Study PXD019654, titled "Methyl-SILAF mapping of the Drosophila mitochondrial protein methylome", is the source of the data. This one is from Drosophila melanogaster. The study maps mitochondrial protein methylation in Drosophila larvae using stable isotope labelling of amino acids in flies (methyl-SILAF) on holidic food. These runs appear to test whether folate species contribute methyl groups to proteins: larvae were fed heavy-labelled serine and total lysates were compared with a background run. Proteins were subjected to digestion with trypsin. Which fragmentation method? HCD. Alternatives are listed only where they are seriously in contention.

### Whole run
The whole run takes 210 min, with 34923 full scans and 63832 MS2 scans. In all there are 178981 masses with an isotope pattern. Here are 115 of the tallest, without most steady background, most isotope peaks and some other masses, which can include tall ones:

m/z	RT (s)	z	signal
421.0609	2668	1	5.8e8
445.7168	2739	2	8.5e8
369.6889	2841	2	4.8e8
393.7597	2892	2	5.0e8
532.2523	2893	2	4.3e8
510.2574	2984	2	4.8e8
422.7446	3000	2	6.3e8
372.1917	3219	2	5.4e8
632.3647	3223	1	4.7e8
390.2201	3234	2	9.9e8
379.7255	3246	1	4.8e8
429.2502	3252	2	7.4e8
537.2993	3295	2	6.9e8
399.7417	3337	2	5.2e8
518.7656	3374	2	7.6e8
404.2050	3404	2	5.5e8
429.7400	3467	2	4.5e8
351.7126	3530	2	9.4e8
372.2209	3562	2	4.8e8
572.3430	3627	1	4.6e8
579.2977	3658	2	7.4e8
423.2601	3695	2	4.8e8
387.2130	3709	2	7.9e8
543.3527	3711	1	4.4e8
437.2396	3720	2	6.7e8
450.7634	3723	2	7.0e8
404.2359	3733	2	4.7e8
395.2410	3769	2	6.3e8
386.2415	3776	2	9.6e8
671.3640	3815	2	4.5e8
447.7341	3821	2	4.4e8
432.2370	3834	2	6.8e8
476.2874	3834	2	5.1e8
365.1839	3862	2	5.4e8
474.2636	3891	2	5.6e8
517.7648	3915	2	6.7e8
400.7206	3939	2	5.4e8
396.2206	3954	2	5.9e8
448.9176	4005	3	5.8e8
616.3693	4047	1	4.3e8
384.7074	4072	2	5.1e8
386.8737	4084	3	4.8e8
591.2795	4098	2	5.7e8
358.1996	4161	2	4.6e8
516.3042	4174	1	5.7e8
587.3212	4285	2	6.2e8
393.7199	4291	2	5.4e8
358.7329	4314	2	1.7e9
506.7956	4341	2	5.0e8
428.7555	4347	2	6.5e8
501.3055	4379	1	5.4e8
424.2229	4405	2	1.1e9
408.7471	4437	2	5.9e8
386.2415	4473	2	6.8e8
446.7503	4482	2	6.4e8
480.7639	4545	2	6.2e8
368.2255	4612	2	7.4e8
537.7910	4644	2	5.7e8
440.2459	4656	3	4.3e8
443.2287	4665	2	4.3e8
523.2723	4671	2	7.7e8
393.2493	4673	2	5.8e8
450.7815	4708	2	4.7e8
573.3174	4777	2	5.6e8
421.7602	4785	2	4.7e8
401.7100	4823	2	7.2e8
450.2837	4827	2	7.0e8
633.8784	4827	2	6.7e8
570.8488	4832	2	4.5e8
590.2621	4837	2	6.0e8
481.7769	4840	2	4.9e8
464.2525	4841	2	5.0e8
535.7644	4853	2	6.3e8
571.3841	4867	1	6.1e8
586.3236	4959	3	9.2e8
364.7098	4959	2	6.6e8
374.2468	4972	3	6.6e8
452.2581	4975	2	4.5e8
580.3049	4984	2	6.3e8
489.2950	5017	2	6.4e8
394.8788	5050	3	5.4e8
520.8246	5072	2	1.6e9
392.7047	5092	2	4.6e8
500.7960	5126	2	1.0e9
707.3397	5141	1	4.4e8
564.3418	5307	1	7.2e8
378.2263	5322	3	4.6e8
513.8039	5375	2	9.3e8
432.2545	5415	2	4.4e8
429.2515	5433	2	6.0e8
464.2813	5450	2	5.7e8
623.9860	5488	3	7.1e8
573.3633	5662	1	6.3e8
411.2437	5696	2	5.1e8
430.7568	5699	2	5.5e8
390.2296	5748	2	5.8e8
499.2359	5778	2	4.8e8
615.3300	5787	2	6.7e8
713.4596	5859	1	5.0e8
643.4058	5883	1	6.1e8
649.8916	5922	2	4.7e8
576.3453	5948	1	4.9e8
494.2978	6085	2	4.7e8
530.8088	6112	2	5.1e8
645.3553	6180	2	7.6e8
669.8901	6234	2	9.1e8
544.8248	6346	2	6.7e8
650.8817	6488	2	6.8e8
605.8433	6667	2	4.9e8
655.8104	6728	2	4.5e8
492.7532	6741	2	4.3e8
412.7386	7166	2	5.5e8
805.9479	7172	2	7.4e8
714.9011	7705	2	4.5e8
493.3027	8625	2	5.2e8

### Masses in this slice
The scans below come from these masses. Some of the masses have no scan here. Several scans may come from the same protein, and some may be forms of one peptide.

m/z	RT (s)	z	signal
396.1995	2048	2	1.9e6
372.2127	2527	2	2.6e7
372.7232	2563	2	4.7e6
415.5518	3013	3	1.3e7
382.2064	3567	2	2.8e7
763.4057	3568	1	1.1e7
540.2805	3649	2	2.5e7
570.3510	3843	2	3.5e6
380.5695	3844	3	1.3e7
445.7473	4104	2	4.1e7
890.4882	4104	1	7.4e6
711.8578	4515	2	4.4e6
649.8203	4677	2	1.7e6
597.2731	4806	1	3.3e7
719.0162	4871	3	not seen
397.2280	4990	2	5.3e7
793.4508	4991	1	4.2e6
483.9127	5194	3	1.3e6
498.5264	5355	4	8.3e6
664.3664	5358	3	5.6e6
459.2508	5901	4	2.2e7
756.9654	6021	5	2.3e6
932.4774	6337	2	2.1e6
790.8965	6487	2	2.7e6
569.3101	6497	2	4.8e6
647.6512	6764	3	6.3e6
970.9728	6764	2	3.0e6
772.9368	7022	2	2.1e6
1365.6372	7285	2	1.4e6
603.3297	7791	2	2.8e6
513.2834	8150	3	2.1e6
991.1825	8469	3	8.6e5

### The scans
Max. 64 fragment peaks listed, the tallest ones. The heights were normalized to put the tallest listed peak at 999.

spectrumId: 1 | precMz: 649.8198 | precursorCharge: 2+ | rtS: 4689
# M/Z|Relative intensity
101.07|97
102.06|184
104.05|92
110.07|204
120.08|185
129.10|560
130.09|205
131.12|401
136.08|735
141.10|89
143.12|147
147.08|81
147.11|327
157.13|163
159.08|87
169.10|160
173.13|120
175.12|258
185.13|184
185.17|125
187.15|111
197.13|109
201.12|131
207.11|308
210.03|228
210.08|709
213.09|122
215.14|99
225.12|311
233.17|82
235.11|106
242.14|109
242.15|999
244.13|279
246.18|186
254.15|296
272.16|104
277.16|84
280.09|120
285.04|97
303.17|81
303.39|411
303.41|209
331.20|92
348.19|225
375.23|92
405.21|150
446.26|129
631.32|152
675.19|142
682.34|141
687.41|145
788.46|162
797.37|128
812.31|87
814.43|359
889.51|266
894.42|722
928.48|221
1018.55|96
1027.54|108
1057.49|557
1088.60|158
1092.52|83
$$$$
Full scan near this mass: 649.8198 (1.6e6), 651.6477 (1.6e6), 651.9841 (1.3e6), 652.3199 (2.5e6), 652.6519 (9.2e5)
Marked peaks:
- 101.07: Imm-Q
- 129.10: y1-H2O
- 130.09: y1-NH3
- 136.08: Imm-Y
- 147.11: y1
- 225.12: b2-NH3
- 242.15: b2
- 246.18: y2
- 405.21: b3
- 682.34: y6
- 797.37: y7
- 894.42: y8
- 1057.49: y9
Candidates, best first:
1) LQYPDTYGDVK, 99%
Source protein: Glycine cleavage system P protein (Gldc, Q9VH09)

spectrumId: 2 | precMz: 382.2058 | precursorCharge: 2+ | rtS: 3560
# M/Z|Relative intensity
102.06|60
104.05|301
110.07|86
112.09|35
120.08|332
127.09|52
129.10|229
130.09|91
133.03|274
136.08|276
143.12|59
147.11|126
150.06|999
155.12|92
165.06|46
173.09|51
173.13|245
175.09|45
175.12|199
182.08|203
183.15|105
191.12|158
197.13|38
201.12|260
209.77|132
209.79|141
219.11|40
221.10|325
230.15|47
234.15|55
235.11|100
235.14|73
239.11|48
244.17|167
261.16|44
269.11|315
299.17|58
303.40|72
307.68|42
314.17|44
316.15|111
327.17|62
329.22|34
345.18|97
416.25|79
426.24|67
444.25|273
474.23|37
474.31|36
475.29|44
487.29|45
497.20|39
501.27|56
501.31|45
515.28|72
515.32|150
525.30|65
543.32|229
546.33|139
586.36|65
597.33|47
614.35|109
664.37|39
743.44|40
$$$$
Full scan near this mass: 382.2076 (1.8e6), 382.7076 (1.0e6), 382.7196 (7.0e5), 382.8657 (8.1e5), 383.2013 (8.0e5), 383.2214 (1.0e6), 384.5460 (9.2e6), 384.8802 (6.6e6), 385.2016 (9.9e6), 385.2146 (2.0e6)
Marked peaks:
- 104.05: Imm-M
- 150.06: y1
- 221.10: y2
- 230.15: b2
- 299.17: b6-NH3 2+
- 307.68: b6 2+
- 314.17: int(DVV)
- 316.15: int(TDV)
- 327.17: b3-H2O
- 345.18: b3
- 416.25: a4
- 426.24: b4-H2O
- 444.25: b4
- 515.32: a5
- 525.30: b5-H2O
- 543.32: b5
- 586.36: a6
- 597.33: b6-NH3
- 614.35: b6
Candidates, best first:
1) KTDVVAM, 95%
Source protein: Glycine cleavage system P protein (Gldc, Q9VH09)

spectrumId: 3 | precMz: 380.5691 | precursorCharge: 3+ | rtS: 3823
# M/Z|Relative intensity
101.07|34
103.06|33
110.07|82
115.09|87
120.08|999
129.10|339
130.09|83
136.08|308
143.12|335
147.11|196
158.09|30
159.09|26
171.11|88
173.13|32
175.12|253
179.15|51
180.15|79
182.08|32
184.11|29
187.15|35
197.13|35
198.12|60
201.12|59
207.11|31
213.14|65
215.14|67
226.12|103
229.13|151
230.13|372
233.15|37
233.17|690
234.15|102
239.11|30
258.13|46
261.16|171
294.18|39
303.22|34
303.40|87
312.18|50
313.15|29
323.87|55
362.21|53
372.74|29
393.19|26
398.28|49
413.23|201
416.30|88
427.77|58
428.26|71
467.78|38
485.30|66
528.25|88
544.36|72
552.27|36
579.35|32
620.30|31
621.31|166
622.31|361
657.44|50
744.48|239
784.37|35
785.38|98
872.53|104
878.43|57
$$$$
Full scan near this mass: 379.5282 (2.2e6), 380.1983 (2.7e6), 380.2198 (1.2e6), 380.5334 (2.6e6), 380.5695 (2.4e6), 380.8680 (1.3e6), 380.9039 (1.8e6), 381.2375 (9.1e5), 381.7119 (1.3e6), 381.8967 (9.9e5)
Marked peaks:
- 101.07: Imm-Q
- 143.12: a2
- 158.09: y1-NH3
- 171.11: b2
- 175.12: y1
- 303.22: y2
- 313.15: int(PQS)
- 323.87: y8 3+
- 372.74: y6 2+
- 416.30: y3
- 427.77: y7-H2O 2+
- 428.26: y7-NH3 2+
- 485.30: y8 2+
- 544.36: y4
- 657.44: y5
- 744.48: y6
- 872.53: y7
Candidates, best first:
1) AVPQSIQLKR, 99%
Source protein: Glycine cleavage system P protein (Gldc, Q9VH09)

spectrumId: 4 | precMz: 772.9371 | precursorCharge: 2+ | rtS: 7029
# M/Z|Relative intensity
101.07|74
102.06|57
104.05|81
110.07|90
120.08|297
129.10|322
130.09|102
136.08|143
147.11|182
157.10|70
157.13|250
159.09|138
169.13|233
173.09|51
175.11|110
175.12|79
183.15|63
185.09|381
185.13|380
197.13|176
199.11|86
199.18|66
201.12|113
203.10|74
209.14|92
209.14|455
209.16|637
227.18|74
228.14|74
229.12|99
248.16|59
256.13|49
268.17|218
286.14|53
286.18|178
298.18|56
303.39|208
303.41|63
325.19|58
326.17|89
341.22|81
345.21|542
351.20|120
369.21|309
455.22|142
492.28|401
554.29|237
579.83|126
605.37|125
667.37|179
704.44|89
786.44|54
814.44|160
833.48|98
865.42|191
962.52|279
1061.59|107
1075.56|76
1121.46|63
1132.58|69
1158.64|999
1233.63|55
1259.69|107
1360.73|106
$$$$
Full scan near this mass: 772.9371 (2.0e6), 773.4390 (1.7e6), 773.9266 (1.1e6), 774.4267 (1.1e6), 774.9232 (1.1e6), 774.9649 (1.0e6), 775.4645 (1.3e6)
Marked peaks:
- 102.06: Imm-E
- 120.08: Imm-F
- 129.10: y1-H2O
- 130.09: y1-NH3
- 147.11: y1
- 157.13: a2
- 169.13: int(PV-CO)
- 173.09: int(AT)
- 175.11: int(TT-CO)
- 185.09: int(TT-H2O)
- 185.13: b2
- 197.13: int(PV)
- 199.11: int(TP)
- 201.12: int(VE-CO)
- 203.10: int(TT)
- 229.12: int(VE)
- 248.16: y2
- 268.17: b3-H2O
- 286.18: b3
- 298.18: int(TPV)
- 326.17: int(PVE)
- 345.21: y3
- 369.21: b4-H2O
- 455.22: int(PVEE)
- 492.28: y4
- 554.29: int(PVEEV)
- 579.83: y10 2+
- 605.37: y5
- 667.37: int(PVEEVI)
- 704.44: y6
- 833.48: y7
- 962.52: y8
- 1061.59: y9
- 1158.64: y10
- 1259.69: y11
- 1360.73: y12
Candidates, best first:
1) LATTPVEEVIFPTK, 99%
Source protein: Glycine cleavage system P protein (Gldc, Q9VH09)

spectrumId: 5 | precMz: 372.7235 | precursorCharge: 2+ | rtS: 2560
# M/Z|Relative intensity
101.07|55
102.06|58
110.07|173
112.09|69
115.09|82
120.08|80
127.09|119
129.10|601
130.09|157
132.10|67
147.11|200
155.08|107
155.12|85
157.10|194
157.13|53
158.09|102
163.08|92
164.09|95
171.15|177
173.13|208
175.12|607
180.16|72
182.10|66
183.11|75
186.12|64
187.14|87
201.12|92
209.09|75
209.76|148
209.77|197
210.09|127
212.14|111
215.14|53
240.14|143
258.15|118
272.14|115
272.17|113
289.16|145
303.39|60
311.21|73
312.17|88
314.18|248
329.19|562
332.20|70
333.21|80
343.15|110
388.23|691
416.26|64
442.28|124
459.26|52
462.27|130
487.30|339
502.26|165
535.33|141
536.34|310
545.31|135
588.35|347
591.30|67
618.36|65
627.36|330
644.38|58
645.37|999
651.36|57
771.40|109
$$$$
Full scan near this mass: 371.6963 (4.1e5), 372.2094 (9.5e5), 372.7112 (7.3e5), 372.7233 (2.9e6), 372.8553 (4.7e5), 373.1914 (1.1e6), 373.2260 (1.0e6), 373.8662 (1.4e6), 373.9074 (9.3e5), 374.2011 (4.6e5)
Marked peaks:
- 112.09: Imm-R-NH3
- 129.10: a2
- 157.10: b2
- 158.09: y1-NH3
- 173.13: int(TV-CO)
- 175.12: y1
- 183.11: int(TV-H2O)
- 201.12: int(TV)
- 240.14: b3-H2O
- 258.15: b3
- 272.14: y2-NH3
- 289.16: y2
- 314.18: y6-H2O 2+
- 388.23: y3
- 487.30: y4
- 588.35: y5
- 627.36: y6-H2O
- 645.37: y6
Candidates, best first:
1) VGTVVNR, 95%
Source protein: Small ribosomal subunit protein eS4 (RpS4, P41042)

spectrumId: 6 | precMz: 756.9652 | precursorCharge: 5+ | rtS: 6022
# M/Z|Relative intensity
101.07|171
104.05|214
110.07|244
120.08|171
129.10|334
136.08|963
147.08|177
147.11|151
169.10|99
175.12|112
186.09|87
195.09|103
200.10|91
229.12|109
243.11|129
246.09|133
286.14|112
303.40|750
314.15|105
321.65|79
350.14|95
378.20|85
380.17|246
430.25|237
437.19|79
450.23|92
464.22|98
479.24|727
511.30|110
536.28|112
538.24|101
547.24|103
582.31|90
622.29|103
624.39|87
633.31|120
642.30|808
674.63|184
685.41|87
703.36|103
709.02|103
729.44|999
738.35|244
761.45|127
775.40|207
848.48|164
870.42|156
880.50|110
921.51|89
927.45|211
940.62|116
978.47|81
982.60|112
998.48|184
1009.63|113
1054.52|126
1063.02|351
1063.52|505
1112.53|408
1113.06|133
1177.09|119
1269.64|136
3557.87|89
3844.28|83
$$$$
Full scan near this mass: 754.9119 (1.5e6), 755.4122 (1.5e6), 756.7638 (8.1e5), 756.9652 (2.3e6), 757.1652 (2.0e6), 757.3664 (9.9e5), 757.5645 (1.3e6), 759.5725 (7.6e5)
Marked peaks:
- 101.07: Imm-Q
- 104.05: Imm-M
- 110.07: Imm-H
- 129.10: y1-H2O
- 136.08: Imm-Y
- 147.11: y1
- 186.09: int(GQ)
- 195.09: b2
- 200.10: int(AQ)
- 229.12: int(LD)
- 243.11: int(GGQ)
- 246.09: int(NM)
- 286.14: int(LDG)
- 314.15: int(NAQ)
- 321.65: b6 2+
- 378.20: b7 2+
- 380.17: b4
- 464.22: b9 2+
- 479.24: b5
- 511.30: y4
- 622.29: b12 2+
- 624.39: y5
- 642.30: b6
- 709.02: y19 3+
- 738.35: b7-NH3
- 761.45: y6
- 848.48: y7
- 870.42: b8
- 927.45: b9
- 998.48: b10
- 1054.52: y19-NH3 2+
- 1063.02: y19 2+
- 1063.52: y19 2+ M+1
- 1112.53: b11
Candidates, best first:
1) HGGQVYLDGANMNAQVGLC(cam)RPGDYGSDVSHLNLHK isolated at M+1, 75%
2) HGGQVYLDGANMN(deam)AQVGLC(cam)RPGDYGSDVSHLNLHK, 5%
3) HGGQVYLDGANMNAQ(deam)VGLC(cam)RPGDYGSDVSHLNLHK, 5%
Source protein: Glycine cleavage system P protein (Gldc, Q9VH09)

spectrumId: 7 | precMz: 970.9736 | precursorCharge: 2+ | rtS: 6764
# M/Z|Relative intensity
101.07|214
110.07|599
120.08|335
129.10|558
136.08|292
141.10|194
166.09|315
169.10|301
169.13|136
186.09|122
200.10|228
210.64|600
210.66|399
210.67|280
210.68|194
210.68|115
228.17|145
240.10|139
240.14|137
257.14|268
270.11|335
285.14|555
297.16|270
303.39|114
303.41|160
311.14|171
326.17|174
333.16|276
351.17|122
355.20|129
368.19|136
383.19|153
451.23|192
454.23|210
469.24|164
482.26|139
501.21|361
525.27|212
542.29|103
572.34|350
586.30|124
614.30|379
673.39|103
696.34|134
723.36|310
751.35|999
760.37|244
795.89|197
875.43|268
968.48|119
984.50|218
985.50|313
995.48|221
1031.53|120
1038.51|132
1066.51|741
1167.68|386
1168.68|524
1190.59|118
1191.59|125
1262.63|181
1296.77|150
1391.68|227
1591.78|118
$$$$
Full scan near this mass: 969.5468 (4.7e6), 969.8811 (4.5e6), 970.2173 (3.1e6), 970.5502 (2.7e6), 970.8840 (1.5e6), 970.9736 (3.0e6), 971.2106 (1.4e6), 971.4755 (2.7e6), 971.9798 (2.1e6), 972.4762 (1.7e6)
Marked peaks:
- 101.07: Imm-Q
- 110.07: Imm-H
- 120.08: Imm-F
- 166.09: y1
- 257.14: a2
- 285.14: b2
- 326.17: int(PVE)
- 333.16: y3-H2O
- 351.17: y3
- 454.23: int(PVEQ)
- 501.21: b4
- 525.27: int(PVEQA)
- 586.30: a5
- 614.30: b5
- 696.34: b12 2+
- 723.36: a6
- 751.35: b6
- 760.37: b13 2+
- 795.89: b14 2+
- 875.43: y8
- 995.48: b8
- 1038.51: a9
- 1066.51: b9
- 1190.59: y11
- 1191.59: y11 M+1
- 1262.63: b11
- 1391.68: b12
Candidates, best first:
1) HFTDIHPFAPVEQAQGF, 99%
Source protein: Glycine cleavage system P protein (Gldc, Q9VH09)

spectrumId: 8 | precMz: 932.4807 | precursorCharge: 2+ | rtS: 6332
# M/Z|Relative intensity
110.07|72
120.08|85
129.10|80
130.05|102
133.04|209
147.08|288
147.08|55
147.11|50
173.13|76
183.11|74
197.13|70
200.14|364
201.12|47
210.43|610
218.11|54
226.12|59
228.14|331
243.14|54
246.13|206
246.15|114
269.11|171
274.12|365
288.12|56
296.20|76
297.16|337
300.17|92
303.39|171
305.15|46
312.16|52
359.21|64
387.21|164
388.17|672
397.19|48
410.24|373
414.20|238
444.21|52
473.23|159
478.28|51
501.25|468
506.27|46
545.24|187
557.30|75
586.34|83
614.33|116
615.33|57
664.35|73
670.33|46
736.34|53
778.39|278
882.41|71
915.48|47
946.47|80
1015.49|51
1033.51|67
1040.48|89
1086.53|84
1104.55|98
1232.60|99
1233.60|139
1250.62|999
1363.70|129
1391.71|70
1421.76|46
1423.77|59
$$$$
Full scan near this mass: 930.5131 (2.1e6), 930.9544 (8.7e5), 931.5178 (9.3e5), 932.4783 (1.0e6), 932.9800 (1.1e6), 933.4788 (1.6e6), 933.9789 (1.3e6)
Marked peaks:
- 110.07: Imm-H
- 130.05: y1-NH3
- 133.04: Imm-C(cam)
- 147.08: y1
- 173.13: int(IS-CO)
- 183.11: int(IS-H2O)
- 200.14: a2
- 201.12: int(IS)
- 218.11: y2
- 228.14: b2
- 246.13: int(IC(cam)-CO)
- 274.12: int(IC(cam))
- 288.12: y3-NH3
- 305.15: y3
- 387.21: int(IC(cam)L)
- 388.17: b3
- 473.23: y5
- 501.25: b4
- 506.27: int(PISAH)
- 586.34: a5
- 614.33: b5
- 882.41: y9
- 1040.48: y11
- 1232.60: y13-H2O
- 1233.60: y13-NH3
- 1250.62: y13
- 1363.70: y14
- 1391.71: b13
Candidates, best first:
1) NIC(cam)LIPISAHGTNPASAQ, 99%
Source protein: Glycine cleavage system P protein (Gldc, Q9VH09)

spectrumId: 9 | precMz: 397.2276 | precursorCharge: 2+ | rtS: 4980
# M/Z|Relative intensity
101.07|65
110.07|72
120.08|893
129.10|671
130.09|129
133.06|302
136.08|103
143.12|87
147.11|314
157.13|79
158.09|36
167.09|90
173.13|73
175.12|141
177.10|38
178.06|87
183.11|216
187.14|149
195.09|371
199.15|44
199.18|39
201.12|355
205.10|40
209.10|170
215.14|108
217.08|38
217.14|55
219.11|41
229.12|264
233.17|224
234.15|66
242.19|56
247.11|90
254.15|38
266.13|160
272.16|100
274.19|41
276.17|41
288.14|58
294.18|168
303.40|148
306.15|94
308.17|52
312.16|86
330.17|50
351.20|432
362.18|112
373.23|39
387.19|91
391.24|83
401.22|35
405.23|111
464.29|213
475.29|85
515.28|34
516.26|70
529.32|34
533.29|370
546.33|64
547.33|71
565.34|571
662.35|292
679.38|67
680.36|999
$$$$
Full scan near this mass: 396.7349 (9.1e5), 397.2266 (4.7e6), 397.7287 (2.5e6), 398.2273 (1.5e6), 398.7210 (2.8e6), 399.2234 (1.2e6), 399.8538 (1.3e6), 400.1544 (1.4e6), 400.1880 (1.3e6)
Marked peaks:
- 120.08: Imm-F
- 129.10: y1-H2O
- 130.09: y1-NH3
- 147.11: y1
- 177.10: int(GF-CO)
- 187.14: int(TL-CO)
- 201.12: a2
- 205.10: int(GF)
- 215.14: int(TL)
- 217.08: int(DT)
- 229.12: b2
- 254.15: int(TLG-H2O)
- 272.16: int(TLG)
- 276.17: y2-H2O
- 294.18: y2
- 312.16: b3-H2O
- 330.17: b3
- 351.20: y3
- 387.19: int(DTLG)
- 464.29: y4
- 547.33: y5-H2O
- 565.34: y5
- 662.35: y6-H2O
- 680.36: y6
Candidates, best first:
1) LDTLGFK, 99%
Source protein: Glycine cleavage system P protein (Gldc, Q9VH09)

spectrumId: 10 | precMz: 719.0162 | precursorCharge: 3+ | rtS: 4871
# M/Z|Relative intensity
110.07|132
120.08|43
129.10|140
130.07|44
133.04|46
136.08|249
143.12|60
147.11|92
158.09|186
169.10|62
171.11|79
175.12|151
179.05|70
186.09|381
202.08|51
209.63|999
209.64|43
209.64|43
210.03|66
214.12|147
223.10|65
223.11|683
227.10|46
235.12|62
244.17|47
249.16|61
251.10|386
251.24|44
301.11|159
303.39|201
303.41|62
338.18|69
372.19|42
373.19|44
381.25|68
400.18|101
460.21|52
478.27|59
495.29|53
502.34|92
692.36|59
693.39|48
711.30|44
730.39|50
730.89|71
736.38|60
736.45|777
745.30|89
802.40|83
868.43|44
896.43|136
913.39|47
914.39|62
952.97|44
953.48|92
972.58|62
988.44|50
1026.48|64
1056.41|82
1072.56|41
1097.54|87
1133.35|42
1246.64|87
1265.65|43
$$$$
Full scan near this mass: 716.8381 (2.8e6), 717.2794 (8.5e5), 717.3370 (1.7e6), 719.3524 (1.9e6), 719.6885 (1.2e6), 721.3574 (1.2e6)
Marked peaks:
- 110.07: Imm-H
- 133.04: Imm-C(cam)
- 136.08: Imm-Y
- 143.12: int(IG-CO)
- 158.09: y1-NH3
- 171.11: int(IG)
- 175.12: y1
- 223.11: a2
- 235.12: int(PH)
- 251.10: b2
- 502.34: y4
- 692.36: y11 2+
- 736.45: y6
- 802.40: y13 2+
- 896.43: y15 2+
- 952.97: y16 2+
- 953.48: y16 2+ M+1
- 972.58: y8
- 1246.64: y10
Candidates, best first:
1) SYIGMGYHNC(cam)HVPHTIIR, 99%
Source protein: Glycine cleavage system P protein (Gldc, Q9VH09)

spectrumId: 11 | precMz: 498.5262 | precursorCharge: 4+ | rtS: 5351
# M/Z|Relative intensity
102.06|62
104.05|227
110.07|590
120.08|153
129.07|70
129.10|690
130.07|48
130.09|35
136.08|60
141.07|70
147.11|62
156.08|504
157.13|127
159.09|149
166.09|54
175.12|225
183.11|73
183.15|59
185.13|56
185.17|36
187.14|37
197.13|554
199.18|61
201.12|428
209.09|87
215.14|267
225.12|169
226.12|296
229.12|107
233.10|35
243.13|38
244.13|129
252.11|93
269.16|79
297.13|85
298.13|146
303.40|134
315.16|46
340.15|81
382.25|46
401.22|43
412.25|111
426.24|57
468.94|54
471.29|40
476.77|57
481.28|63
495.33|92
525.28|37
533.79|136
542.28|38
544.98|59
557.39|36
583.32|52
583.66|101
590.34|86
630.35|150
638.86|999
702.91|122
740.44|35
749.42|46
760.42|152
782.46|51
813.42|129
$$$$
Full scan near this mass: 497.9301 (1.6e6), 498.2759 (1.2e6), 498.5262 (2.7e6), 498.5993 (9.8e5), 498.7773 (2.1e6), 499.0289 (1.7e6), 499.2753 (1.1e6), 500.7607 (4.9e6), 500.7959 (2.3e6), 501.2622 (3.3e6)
Marked peaks:
- 102.06: a1
- 110.07: Imm-H
- 175.12: y1
- 215.14: a2
- 225.12: b2-H2O
- 243.13: b2
- 340.15: b3-H2O
- 412.25: y6 2+
- 426.24: y10 3+
- 468.94: y11 3+
- 476.77: y7 2+
- 525.28: y8-NH3 2+
- 533.79: y8 2+
- 544.98: y13 3+
- 557.39: y4
- 583.32: y14 3+
- 583.66: y14 3+ M+1
- 590.34: y9 2+
- 630.35: y10-NH3 2+
- 638.86: y10 2+
- 702.91: y11 2+
- 760.42: y12 2+
Candidates, best first:
1) ELDLDKPLNEHELIRR isolated at M+1, 99%
Source protein: Glycine cleavage system P protein (Gldc, Q9VH09)

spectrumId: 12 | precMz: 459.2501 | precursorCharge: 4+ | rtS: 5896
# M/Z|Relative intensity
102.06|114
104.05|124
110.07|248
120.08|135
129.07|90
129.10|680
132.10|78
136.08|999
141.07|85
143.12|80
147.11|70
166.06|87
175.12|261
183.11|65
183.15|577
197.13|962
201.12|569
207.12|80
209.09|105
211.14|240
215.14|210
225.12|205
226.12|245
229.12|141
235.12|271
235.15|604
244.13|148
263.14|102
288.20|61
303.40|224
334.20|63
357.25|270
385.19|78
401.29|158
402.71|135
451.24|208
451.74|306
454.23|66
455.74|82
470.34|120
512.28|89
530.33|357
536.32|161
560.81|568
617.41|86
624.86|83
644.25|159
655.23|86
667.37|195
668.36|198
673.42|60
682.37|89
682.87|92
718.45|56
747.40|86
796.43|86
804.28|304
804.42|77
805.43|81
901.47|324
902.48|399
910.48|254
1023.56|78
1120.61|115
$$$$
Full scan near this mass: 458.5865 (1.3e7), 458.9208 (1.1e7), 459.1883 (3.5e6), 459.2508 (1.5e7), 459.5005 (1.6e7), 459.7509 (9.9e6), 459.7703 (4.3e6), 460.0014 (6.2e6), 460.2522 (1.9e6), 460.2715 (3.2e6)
Marked peaks:
- 102.06: a1
- 110.07: Imm-H
- 175.12: y1
- 215.14: a2
- 225.12: b2-H2O
- 288.20: y2
- 334.20: y5 2+
- 401.29: y3
- 454.23: int(PLNE)
- 455.74: y7 2+
- 512.28: y8 2+
- 530.33: y4
- 560.81: y9 2+
- 624.86: y10 2+
- 682.37: y11 2+
- 682.87: y11 2+ M+1
- 796.43: y6
- 910.48: y7
- 1023.56: y8
- 1120.61: y9
Candidates, best first:
1) ELDLDKPLNEHELIR, 99%
Source protein: Glycine cleavage system P protein (Gldc, Q9VH09)
Likely interfering peptide: EATFLPLK, charge 2, m/z 459.77; its peaks: y1 147.11, y3 357.25, y4 470.34, y5 617.41, y6 718.45

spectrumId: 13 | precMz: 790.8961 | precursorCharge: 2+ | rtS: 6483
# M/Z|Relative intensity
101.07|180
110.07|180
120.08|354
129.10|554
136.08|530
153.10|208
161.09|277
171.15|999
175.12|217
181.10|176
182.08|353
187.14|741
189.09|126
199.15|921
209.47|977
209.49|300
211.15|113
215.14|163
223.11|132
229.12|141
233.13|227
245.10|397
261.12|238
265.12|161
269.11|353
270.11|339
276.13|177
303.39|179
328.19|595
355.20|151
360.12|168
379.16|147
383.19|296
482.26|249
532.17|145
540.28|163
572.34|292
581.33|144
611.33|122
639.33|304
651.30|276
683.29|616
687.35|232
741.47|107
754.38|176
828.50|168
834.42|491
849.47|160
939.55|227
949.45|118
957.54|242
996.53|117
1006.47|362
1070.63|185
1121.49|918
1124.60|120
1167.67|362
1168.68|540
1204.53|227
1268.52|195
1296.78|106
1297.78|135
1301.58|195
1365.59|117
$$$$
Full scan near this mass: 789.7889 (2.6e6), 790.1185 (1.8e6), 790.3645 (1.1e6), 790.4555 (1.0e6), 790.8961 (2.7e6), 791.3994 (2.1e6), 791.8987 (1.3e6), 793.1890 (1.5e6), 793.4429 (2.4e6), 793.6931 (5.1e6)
Marked peaks:
- 101.07: Imm-Q
- 110.07: Imm-H
- 120.08: Imm-F
- 136.08: Imm-Y
- 161.09: a2
- 182.08: y1
- 189.09: b2
- 269.11: y2
- 379.16: y3-H2O
- 639.33: y10-H2O 2+
- 754.38: y6
Candidates, best first:
1) TSPYLQHPIFQSY, 50%
2) something else, 50%
Source protein: Glycine cleavage system P protein (Gldc, Q9VH09), if the peptide is right

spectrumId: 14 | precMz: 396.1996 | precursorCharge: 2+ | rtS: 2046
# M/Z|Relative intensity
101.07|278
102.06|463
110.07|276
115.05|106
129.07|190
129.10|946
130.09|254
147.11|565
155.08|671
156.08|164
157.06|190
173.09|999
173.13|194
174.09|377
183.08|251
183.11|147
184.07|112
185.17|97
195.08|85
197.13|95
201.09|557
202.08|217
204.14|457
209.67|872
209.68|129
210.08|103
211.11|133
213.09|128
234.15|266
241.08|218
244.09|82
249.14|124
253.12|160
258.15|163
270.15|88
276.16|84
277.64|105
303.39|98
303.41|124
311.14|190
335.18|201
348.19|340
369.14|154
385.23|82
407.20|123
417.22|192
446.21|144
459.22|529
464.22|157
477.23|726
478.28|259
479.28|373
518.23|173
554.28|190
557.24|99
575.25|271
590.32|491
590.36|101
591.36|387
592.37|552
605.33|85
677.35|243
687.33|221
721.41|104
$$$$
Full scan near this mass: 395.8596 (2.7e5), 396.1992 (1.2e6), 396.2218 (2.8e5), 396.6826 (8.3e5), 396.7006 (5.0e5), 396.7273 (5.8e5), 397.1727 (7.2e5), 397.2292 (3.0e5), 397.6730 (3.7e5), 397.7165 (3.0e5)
Marked peaks:
- 102.06: Imm-E
- 129.10: y1-H2O
- 130.09: y1-NH3
- 147.11: y1
- 174.09: a2
- 184.07: b2-H2O
- 202.08: b2
- 234.15: y2
- 348.19: y3
- 459.22: y4-H2O
- 477.23: y4
- 590.32: y5
- 677.35: y6
Candidates, best first:
1) NSIENSK, 99%
Source protein: Glycine cleavage system P protein (Gldc, Q9VH09)

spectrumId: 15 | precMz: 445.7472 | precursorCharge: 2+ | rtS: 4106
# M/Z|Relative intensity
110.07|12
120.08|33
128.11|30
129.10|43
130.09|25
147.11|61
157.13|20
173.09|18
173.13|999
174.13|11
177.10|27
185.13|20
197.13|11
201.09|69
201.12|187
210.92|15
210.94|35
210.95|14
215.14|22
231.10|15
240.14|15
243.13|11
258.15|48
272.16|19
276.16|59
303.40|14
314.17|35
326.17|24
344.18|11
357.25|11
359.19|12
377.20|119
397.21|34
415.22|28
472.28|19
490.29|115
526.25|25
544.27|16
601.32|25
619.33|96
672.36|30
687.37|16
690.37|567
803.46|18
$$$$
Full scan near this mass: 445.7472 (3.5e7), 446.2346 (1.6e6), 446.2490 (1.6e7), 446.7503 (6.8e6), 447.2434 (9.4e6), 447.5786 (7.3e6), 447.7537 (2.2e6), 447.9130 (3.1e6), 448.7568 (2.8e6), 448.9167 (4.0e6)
Marked peaks:
- 129.10: y1-H2O
- 130.09: y1-NH3
- 147.11: y1
- 157.13: int(LA-CO)
- 173.09: int(AE-CO)
- 173.13: a2
- 185.13: int(LA)
- 197.13: int(LT-H2O)
- 201.09: int(AE)
- 201.12: b2
- 215.14: int(LT)
- 231.10: int(TE)
- 243.13: int(EL)
- 258.15: y2-H2O
- 272.16: b3
- 276.16: y2
- 314.17: int(LAE)
- 326.17: int(ELT-H2O)
- 344.18: int(ELT)
- 359.19: y3-H2O
- 377.20: y3
- 415.22: int(AELT)
- 472.28: y4-H2O
- 490.29: y4
- 601.32: y5-H2O
- 619.33: y5
- 672.36: y6-H2O
- 690.37: y6
- 803.46: y7
Candidates, best first:
1) SLAELTEK, 99%
Source protein: Glycine cleavage system P protein (Gldc, Q9VH09)

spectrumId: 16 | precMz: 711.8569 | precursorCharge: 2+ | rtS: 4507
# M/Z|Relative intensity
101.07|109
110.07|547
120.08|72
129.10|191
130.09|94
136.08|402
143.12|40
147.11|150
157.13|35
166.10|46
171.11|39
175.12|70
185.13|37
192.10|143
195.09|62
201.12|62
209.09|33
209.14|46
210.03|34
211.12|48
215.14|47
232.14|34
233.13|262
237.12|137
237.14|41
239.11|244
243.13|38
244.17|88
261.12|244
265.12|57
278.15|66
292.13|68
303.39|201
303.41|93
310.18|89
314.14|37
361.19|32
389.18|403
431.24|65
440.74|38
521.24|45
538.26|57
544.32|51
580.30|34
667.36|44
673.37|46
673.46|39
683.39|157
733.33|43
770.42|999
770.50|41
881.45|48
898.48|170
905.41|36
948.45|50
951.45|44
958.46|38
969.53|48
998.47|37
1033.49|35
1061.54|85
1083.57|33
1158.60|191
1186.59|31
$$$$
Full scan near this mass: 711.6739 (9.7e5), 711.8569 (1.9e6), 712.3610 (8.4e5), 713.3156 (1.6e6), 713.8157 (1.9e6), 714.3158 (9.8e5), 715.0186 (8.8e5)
Marked peaks:
- 101.07: Imm-Q
- 136.08: Imm-Y
- 175.12: y1
- 232.14: y2
- 237.12: a2
- 265.12: b2
- 389.18: int(PYQ)
- 431.24: y4
- 440.74: y8-H2O 2+
- 544.32: y5
- 673.37: y6
- 733.33: b6-NH3
- 770.42: y7
- 881.45: y8-NH3
- 898.48: y8
- 1061.54: y9
- 1158.60: y10
Candidates, best first:
1) YTPYQPEIAQGR, 99%
Source protein: Glycine cleavage system P protein (Gldc, Q9VH09)

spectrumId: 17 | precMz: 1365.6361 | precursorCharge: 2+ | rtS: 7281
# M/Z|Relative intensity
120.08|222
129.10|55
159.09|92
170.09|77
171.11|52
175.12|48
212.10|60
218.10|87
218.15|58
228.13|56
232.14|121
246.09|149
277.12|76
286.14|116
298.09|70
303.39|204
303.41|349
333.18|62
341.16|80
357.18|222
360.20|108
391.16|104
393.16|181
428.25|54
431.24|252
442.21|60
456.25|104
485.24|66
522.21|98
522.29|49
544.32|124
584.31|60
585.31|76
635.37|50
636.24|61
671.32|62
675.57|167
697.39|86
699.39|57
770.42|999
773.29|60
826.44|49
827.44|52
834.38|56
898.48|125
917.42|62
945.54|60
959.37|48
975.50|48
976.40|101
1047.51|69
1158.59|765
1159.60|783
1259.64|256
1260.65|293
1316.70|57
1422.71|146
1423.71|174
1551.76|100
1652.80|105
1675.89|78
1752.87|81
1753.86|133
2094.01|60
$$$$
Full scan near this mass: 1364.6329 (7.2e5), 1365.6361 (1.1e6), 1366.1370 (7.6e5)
Marked peaks:
- 120.08: Imm-F
- 159.09: Imm-W
- 175.12: y1
- 212.10: int(NP)
- 218.10: a2
- 232.14: y2
- 246.09: b2
- 277.12: int(FE)
- 341.16: int(PGW)
- 360.20: y3
- 391.16: int(FEN)
- 393.16: b3
- 431.24: y4
- 442.21: int(PGWT)
- 522.21: b4
- 544.32: y5
- 636.24: b5
- 770.42: y7
- 773.29: b7-NH3
- 898.48: y8
- 959.37: b8-NH3
- 976.40: b8
- 1047.51: y18 2+
- 1158.59: y10
- 1159.60: y10 M+1
- 1259.64: y11
- 1260.65: y11 M+1
- 1422.71: y12
- 1423.71: y12 M+1
- 1551.76: y13
- 1652.80: y14
- 1753.86: y15
- 2094.01: y18
Candidates, best first:
1) NMFENPGWTTQ(deam)YTPYQPEIAQGR isolated at M+1, 85%
2) something else, 15%
Source protein: Glycine cleavage system P protein (Gldc, Q9VH09)

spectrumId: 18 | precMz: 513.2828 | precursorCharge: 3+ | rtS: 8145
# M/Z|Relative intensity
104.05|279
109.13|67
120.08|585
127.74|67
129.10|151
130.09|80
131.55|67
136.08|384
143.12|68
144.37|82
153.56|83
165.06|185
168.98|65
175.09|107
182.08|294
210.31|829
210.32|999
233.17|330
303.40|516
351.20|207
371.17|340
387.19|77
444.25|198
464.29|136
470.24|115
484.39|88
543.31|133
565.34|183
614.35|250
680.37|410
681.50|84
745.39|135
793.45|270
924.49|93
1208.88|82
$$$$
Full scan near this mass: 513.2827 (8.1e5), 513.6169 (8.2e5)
Against scan 9, the neutral mass is about 744.39 Da heavier. Shared peaks include that scan's y3, y4, y5 and y6.
Marked peaks:
- 104.05: Imm-M
- 120.08: Imm-F
- 129.10: y1-H2O
- 130.09: y1-NH3
- 351.20: y3
- 387.19: int(DTLG)
- 444.25: b4
- 464.29: y4
- 543.31: b5
- 565.34: y5
- 614.35: b6
- 680.37: y6
- 745.39: b7
- 793.45: y7
- 924.49: y8
Candidates, best first:
1) KTDVVAMLDTLGFK, 99%
Source protein: Glycine cleavage system P protein (Gldc, Q9VH09)

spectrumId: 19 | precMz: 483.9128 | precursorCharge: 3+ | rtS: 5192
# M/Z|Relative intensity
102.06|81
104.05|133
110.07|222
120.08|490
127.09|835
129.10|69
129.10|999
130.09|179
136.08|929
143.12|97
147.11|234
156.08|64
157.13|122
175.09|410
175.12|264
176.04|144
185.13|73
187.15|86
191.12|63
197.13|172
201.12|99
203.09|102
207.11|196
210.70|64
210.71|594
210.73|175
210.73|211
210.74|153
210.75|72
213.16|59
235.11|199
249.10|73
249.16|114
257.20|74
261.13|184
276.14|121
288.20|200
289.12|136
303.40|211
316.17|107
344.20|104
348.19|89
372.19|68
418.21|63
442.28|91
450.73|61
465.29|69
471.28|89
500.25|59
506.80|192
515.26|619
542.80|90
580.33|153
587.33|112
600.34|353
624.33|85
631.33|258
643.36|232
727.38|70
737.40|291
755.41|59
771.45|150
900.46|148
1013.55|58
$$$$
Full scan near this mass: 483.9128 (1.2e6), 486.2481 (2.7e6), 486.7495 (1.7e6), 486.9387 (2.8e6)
Marked peaks:
- 102.06: Imm-E
- 104.05: Imm-M
- 110.07: Imm-H
- 129.10: y1-H2O
- 130.09: y1-NH3
- 136.08: Imm-Y
- 147.11: y1
- 175.09: a2
- 203.09: b2
- 348.19: int(YAI)
- 450.73: y8 2+
- 542.80: y10 2+
- 600.34: y6
- 624.33: y11 2+
- 737.40: y7
- 900.46: y8
- 1013.55: y9
Candidates, best first:
1) AMYAIYHGPEGLK, 99%
Source protein: Glycine cleavage system P protein (Gldc, Q9VH09)

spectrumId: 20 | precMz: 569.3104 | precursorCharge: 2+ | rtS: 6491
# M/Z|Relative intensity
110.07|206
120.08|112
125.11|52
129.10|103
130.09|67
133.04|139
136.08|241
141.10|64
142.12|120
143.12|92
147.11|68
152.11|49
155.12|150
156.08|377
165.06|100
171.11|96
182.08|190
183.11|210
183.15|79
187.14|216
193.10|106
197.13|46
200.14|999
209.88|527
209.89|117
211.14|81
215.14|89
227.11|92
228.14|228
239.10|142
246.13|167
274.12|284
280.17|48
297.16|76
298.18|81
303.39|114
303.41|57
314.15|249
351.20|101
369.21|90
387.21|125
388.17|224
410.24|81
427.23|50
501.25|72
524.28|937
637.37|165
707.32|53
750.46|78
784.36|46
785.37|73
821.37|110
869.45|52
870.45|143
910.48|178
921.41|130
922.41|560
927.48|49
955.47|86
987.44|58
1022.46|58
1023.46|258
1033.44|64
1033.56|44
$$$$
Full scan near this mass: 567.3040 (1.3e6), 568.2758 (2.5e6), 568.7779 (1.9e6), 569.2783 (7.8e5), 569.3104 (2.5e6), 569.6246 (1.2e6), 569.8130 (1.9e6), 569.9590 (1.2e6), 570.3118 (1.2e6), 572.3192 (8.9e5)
Relative to scan 8, this peptide measures about 726.34 Da lighter. The peaks in common include scan 8's b2, b3 and b4. Shifted by that mass: scan 8's y11 to 314.15 (y3 here), y13 to 524.28 (y5 here), y14 to 637.37 (y6 here).
Marked peaks:
- 110.07: Imm-H
- 133.04: Imm-C(cam)
- 156.08: y1
- 200.14: a2
- 227.11: y2
- 228.14: b2
- 280.17: int(PIS-H2O)
- 298.18: int(PIS)
- 314.15: y3
- 369.21: int(PISA)
- 387.21: int(IC(cam)L)
- 388.17: b3
- 427.23: y4
- 501.25: b4
- 524.28: y5
- 637.37: y6
- 750.46: y7
- 910.48: y8
Candidates, best first:
1) NIC(cam)LIPISAH, 99%
Source protein: Glycine cleavage system P protein (Gldc, Q9VH09)

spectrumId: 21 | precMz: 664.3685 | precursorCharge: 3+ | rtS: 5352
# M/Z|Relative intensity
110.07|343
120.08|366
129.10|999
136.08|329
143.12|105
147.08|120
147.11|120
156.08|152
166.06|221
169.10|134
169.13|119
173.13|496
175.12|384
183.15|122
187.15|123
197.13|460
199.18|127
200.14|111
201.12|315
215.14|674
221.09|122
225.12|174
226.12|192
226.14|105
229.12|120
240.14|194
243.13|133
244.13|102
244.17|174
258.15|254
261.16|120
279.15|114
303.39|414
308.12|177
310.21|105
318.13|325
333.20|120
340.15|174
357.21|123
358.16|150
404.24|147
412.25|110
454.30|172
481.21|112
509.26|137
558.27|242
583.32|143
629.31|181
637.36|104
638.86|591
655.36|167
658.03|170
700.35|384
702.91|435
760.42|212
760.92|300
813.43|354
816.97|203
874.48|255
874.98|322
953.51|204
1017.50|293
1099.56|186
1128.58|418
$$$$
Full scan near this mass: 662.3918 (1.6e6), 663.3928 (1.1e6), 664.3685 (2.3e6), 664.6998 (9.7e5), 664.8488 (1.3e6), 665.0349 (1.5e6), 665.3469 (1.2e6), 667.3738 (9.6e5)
Marked peaks:
- 110.07: Imm-H
- 175.12: y1
- 215.14: a2
- 225.12: b2-H2O
- 243.13: b2
- 340.15: b3-H2O
- 357.21: int(LDK)
- 358.16: b3
- 412.25: y6 2+
- 583.32: y14 3+
- 638.86: y10 2+
- 658.03: precursor-H2O 3+
- 702.91: y11 2+
- 760.42: y12 2+
- 760.92: y12 2+ M+1
- 816.97: y13 2+
- 874.48: y14 2+
- 874.98: y14 2+ M+1
Candidates, best first:
1) ELDLDKPLNEHELIRR isolated at M+1, 90%
Source protein: Glycine cleavage system P protein (Gldc, Q9VH09)

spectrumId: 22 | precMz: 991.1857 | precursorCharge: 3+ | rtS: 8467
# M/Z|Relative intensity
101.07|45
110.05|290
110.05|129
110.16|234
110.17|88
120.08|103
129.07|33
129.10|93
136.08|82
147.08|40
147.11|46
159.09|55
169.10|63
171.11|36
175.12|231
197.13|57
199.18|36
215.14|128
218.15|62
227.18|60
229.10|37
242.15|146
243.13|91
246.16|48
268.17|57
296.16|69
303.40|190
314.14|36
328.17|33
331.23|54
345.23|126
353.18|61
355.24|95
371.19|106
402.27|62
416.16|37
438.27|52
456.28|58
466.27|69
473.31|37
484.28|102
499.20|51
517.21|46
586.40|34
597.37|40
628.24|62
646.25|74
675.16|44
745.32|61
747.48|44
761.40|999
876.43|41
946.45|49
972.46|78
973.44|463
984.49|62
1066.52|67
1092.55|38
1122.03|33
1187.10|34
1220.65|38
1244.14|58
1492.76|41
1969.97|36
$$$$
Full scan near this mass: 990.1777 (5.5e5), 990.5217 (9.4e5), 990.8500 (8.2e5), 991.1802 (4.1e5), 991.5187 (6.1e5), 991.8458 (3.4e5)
Marked peaks:
- 101.07: Imm-Q
- 120.08: Imm-F
- 129.10: y1-H2O
- 136.08: Imm-Y
- 147.11: y1
- 215.14: a2
- 218.15: y2
- 242.15: int(LAG)
- 243.13: b2
- 296.16: b3-H2O
- 314.14: int(PDT)
- 331.23: y3
- 353.18: b4-H2O
- 355.24: int(LLQ)
- 371.19: b4
- 402.27: y4
- 456.28: y5-NH3
- 466.27: b5-H2O
- 473.31: y5
- 484.28: b5
- 586.40: y6
- 597.37: b6
- 984.49: y18 2+
- 1092.55: y10
- 1220.65: y11
Candidates, best first:
1) ELAGILLQYPDTYGDVKDFEDIAALAK isolated at M+3, 95%
Source protein: Glycine cleavage system P protein (Gldc, Q9VH09)

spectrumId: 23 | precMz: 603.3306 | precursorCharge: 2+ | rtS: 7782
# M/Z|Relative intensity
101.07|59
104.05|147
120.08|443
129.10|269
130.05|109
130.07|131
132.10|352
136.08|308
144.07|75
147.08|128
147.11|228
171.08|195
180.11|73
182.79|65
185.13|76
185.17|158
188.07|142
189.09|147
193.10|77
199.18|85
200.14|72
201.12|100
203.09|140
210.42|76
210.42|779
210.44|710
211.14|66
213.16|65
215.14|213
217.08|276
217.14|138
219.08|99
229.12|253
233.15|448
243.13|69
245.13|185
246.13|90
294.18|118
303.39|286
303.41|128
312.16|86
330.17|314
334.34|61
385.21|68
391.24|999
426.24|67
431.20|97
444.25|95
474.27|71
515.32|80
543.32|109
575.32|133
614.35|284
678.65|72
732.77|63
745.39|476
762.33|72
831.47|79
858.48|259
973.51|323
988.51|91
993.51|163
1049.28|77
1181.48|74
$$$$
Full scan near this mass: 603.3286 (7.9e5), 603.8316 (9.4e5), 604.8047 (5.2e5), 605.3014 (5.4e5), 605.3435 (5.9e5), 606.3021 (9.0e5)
Against scan 18, this peptide measures about 332.18 Da lighter. Recurring here: that scan's b4, b5, b6 and b7. Moved by the same mass: that scan's y4 to 132.10 (y1 here), y5 to 233.15 (y2 here).
Marked peaks:
- 104.05: Imm-M
- 132.10: y1
- 215.14: y2-H2O
- 233.15: y2
- 330.17: y3-H2O
- 385.21: int(DVVA)
- 426.24: b4-H2O
- 431.20: int(AMLD)
- 444.25: b4
- 515.32: a5
- 543.32: b5
- 614.35: b6
- 745.39: b7
- 858.48: b8
- 973.51: b9
Candidates, best first:
1) KTDVVAMLDTL, 99%
Source protein: Glycine cleavage system P protein (Gldc, Q9VH09)

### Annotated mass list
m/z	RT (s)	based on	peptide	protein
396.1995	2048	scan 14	NSIENSK	Gldc
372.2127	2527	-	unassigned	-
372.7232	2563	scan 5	VGTVVNR	RpS4
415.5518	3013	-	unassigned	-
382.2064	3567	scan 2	KTDVVAM	Gldc
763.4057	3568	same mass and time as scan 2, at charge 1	KTDVVAM	Gldc
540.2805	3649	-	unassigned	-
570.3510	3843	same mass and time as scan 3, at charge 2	AVPQSIQLKR	Gldc
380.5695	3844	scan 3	AVPQSIQLKR	Gldc
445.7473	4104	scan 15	SLAELTEK	Gldc
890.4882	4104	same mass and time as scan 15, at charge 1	SLAELTEK	Gldc
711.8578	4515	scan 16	YTPYQPEIAQGR	Gldc
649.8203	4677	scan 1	LQYPDTYGDVK	Gldc
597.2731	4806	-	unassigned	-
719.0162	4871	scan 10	SYIGMGYHNC(cam)HVPHTIIR	Gldc
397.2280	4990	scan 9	LDTLGFK	Gldc
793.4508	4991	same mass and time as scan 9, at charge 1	LDTLGFK	Gldc
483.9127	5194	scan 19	AMYAIYHGPEGLK	Gldc
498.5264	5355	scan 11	ELDLDKPLNEHELIRR isolated at M+1	Gldc
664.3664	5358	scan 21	ELDLDKPLNEHELIRR isolated at M+1	Gldc
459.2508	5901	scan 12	ELDLDKPLNEHELIR	Gldc
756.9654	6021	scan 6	HGGQVYLDGANMNAQVGLC(cam)RPGDYGSDVSHLNLHK isolated at M+1 (uncertain)	Gldc
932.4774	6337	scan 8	NIC(cam)LIPISAHGTNPASAQ	Gldc
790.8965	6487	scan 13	TSPYLQHPIFQSY (only a guess)	Gldc, if the peptide is right
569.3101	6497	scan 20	NIC(cam)LIPISAH	Gldc
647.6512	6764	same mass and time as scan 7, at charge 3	HFTDIHPFAPVEQAQGF	Gldc
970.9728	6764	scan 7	HFTDIHPFAPVEQAQGF	Gldc
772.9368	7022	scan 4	LATTPVEEVIFPTK	Gldc
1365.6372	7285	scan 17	NMFENPGWTTQ(deam)YTPYQPEIAQGR isolated at M+1	Gldc
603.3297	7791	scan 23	KTDVVAMLDTL	Gldc
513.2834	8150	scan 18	KTDVVAMLDTLGFK	Gldc
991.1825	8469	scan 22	ELAGILLQYPDTYGDVKDFEDIAALAK isolated at M+3	Gldc

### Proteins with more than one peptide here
- Scans 1, 2, 3, 4, 6, 7, 8, 9, 10, 11, 12, 14, 15, 16, 17, 18, 19, 20, 21, 22 and 23: 20 peptides of Glycine cleavage system P protein (Gldc, Q9VH09). These scans cover residues 21-34, 46-93, 106-146, 232-258, 367-379, 482-488, 551-567, 618-635 and 696-730 of its 985 residues. Scan 13 may belong here too.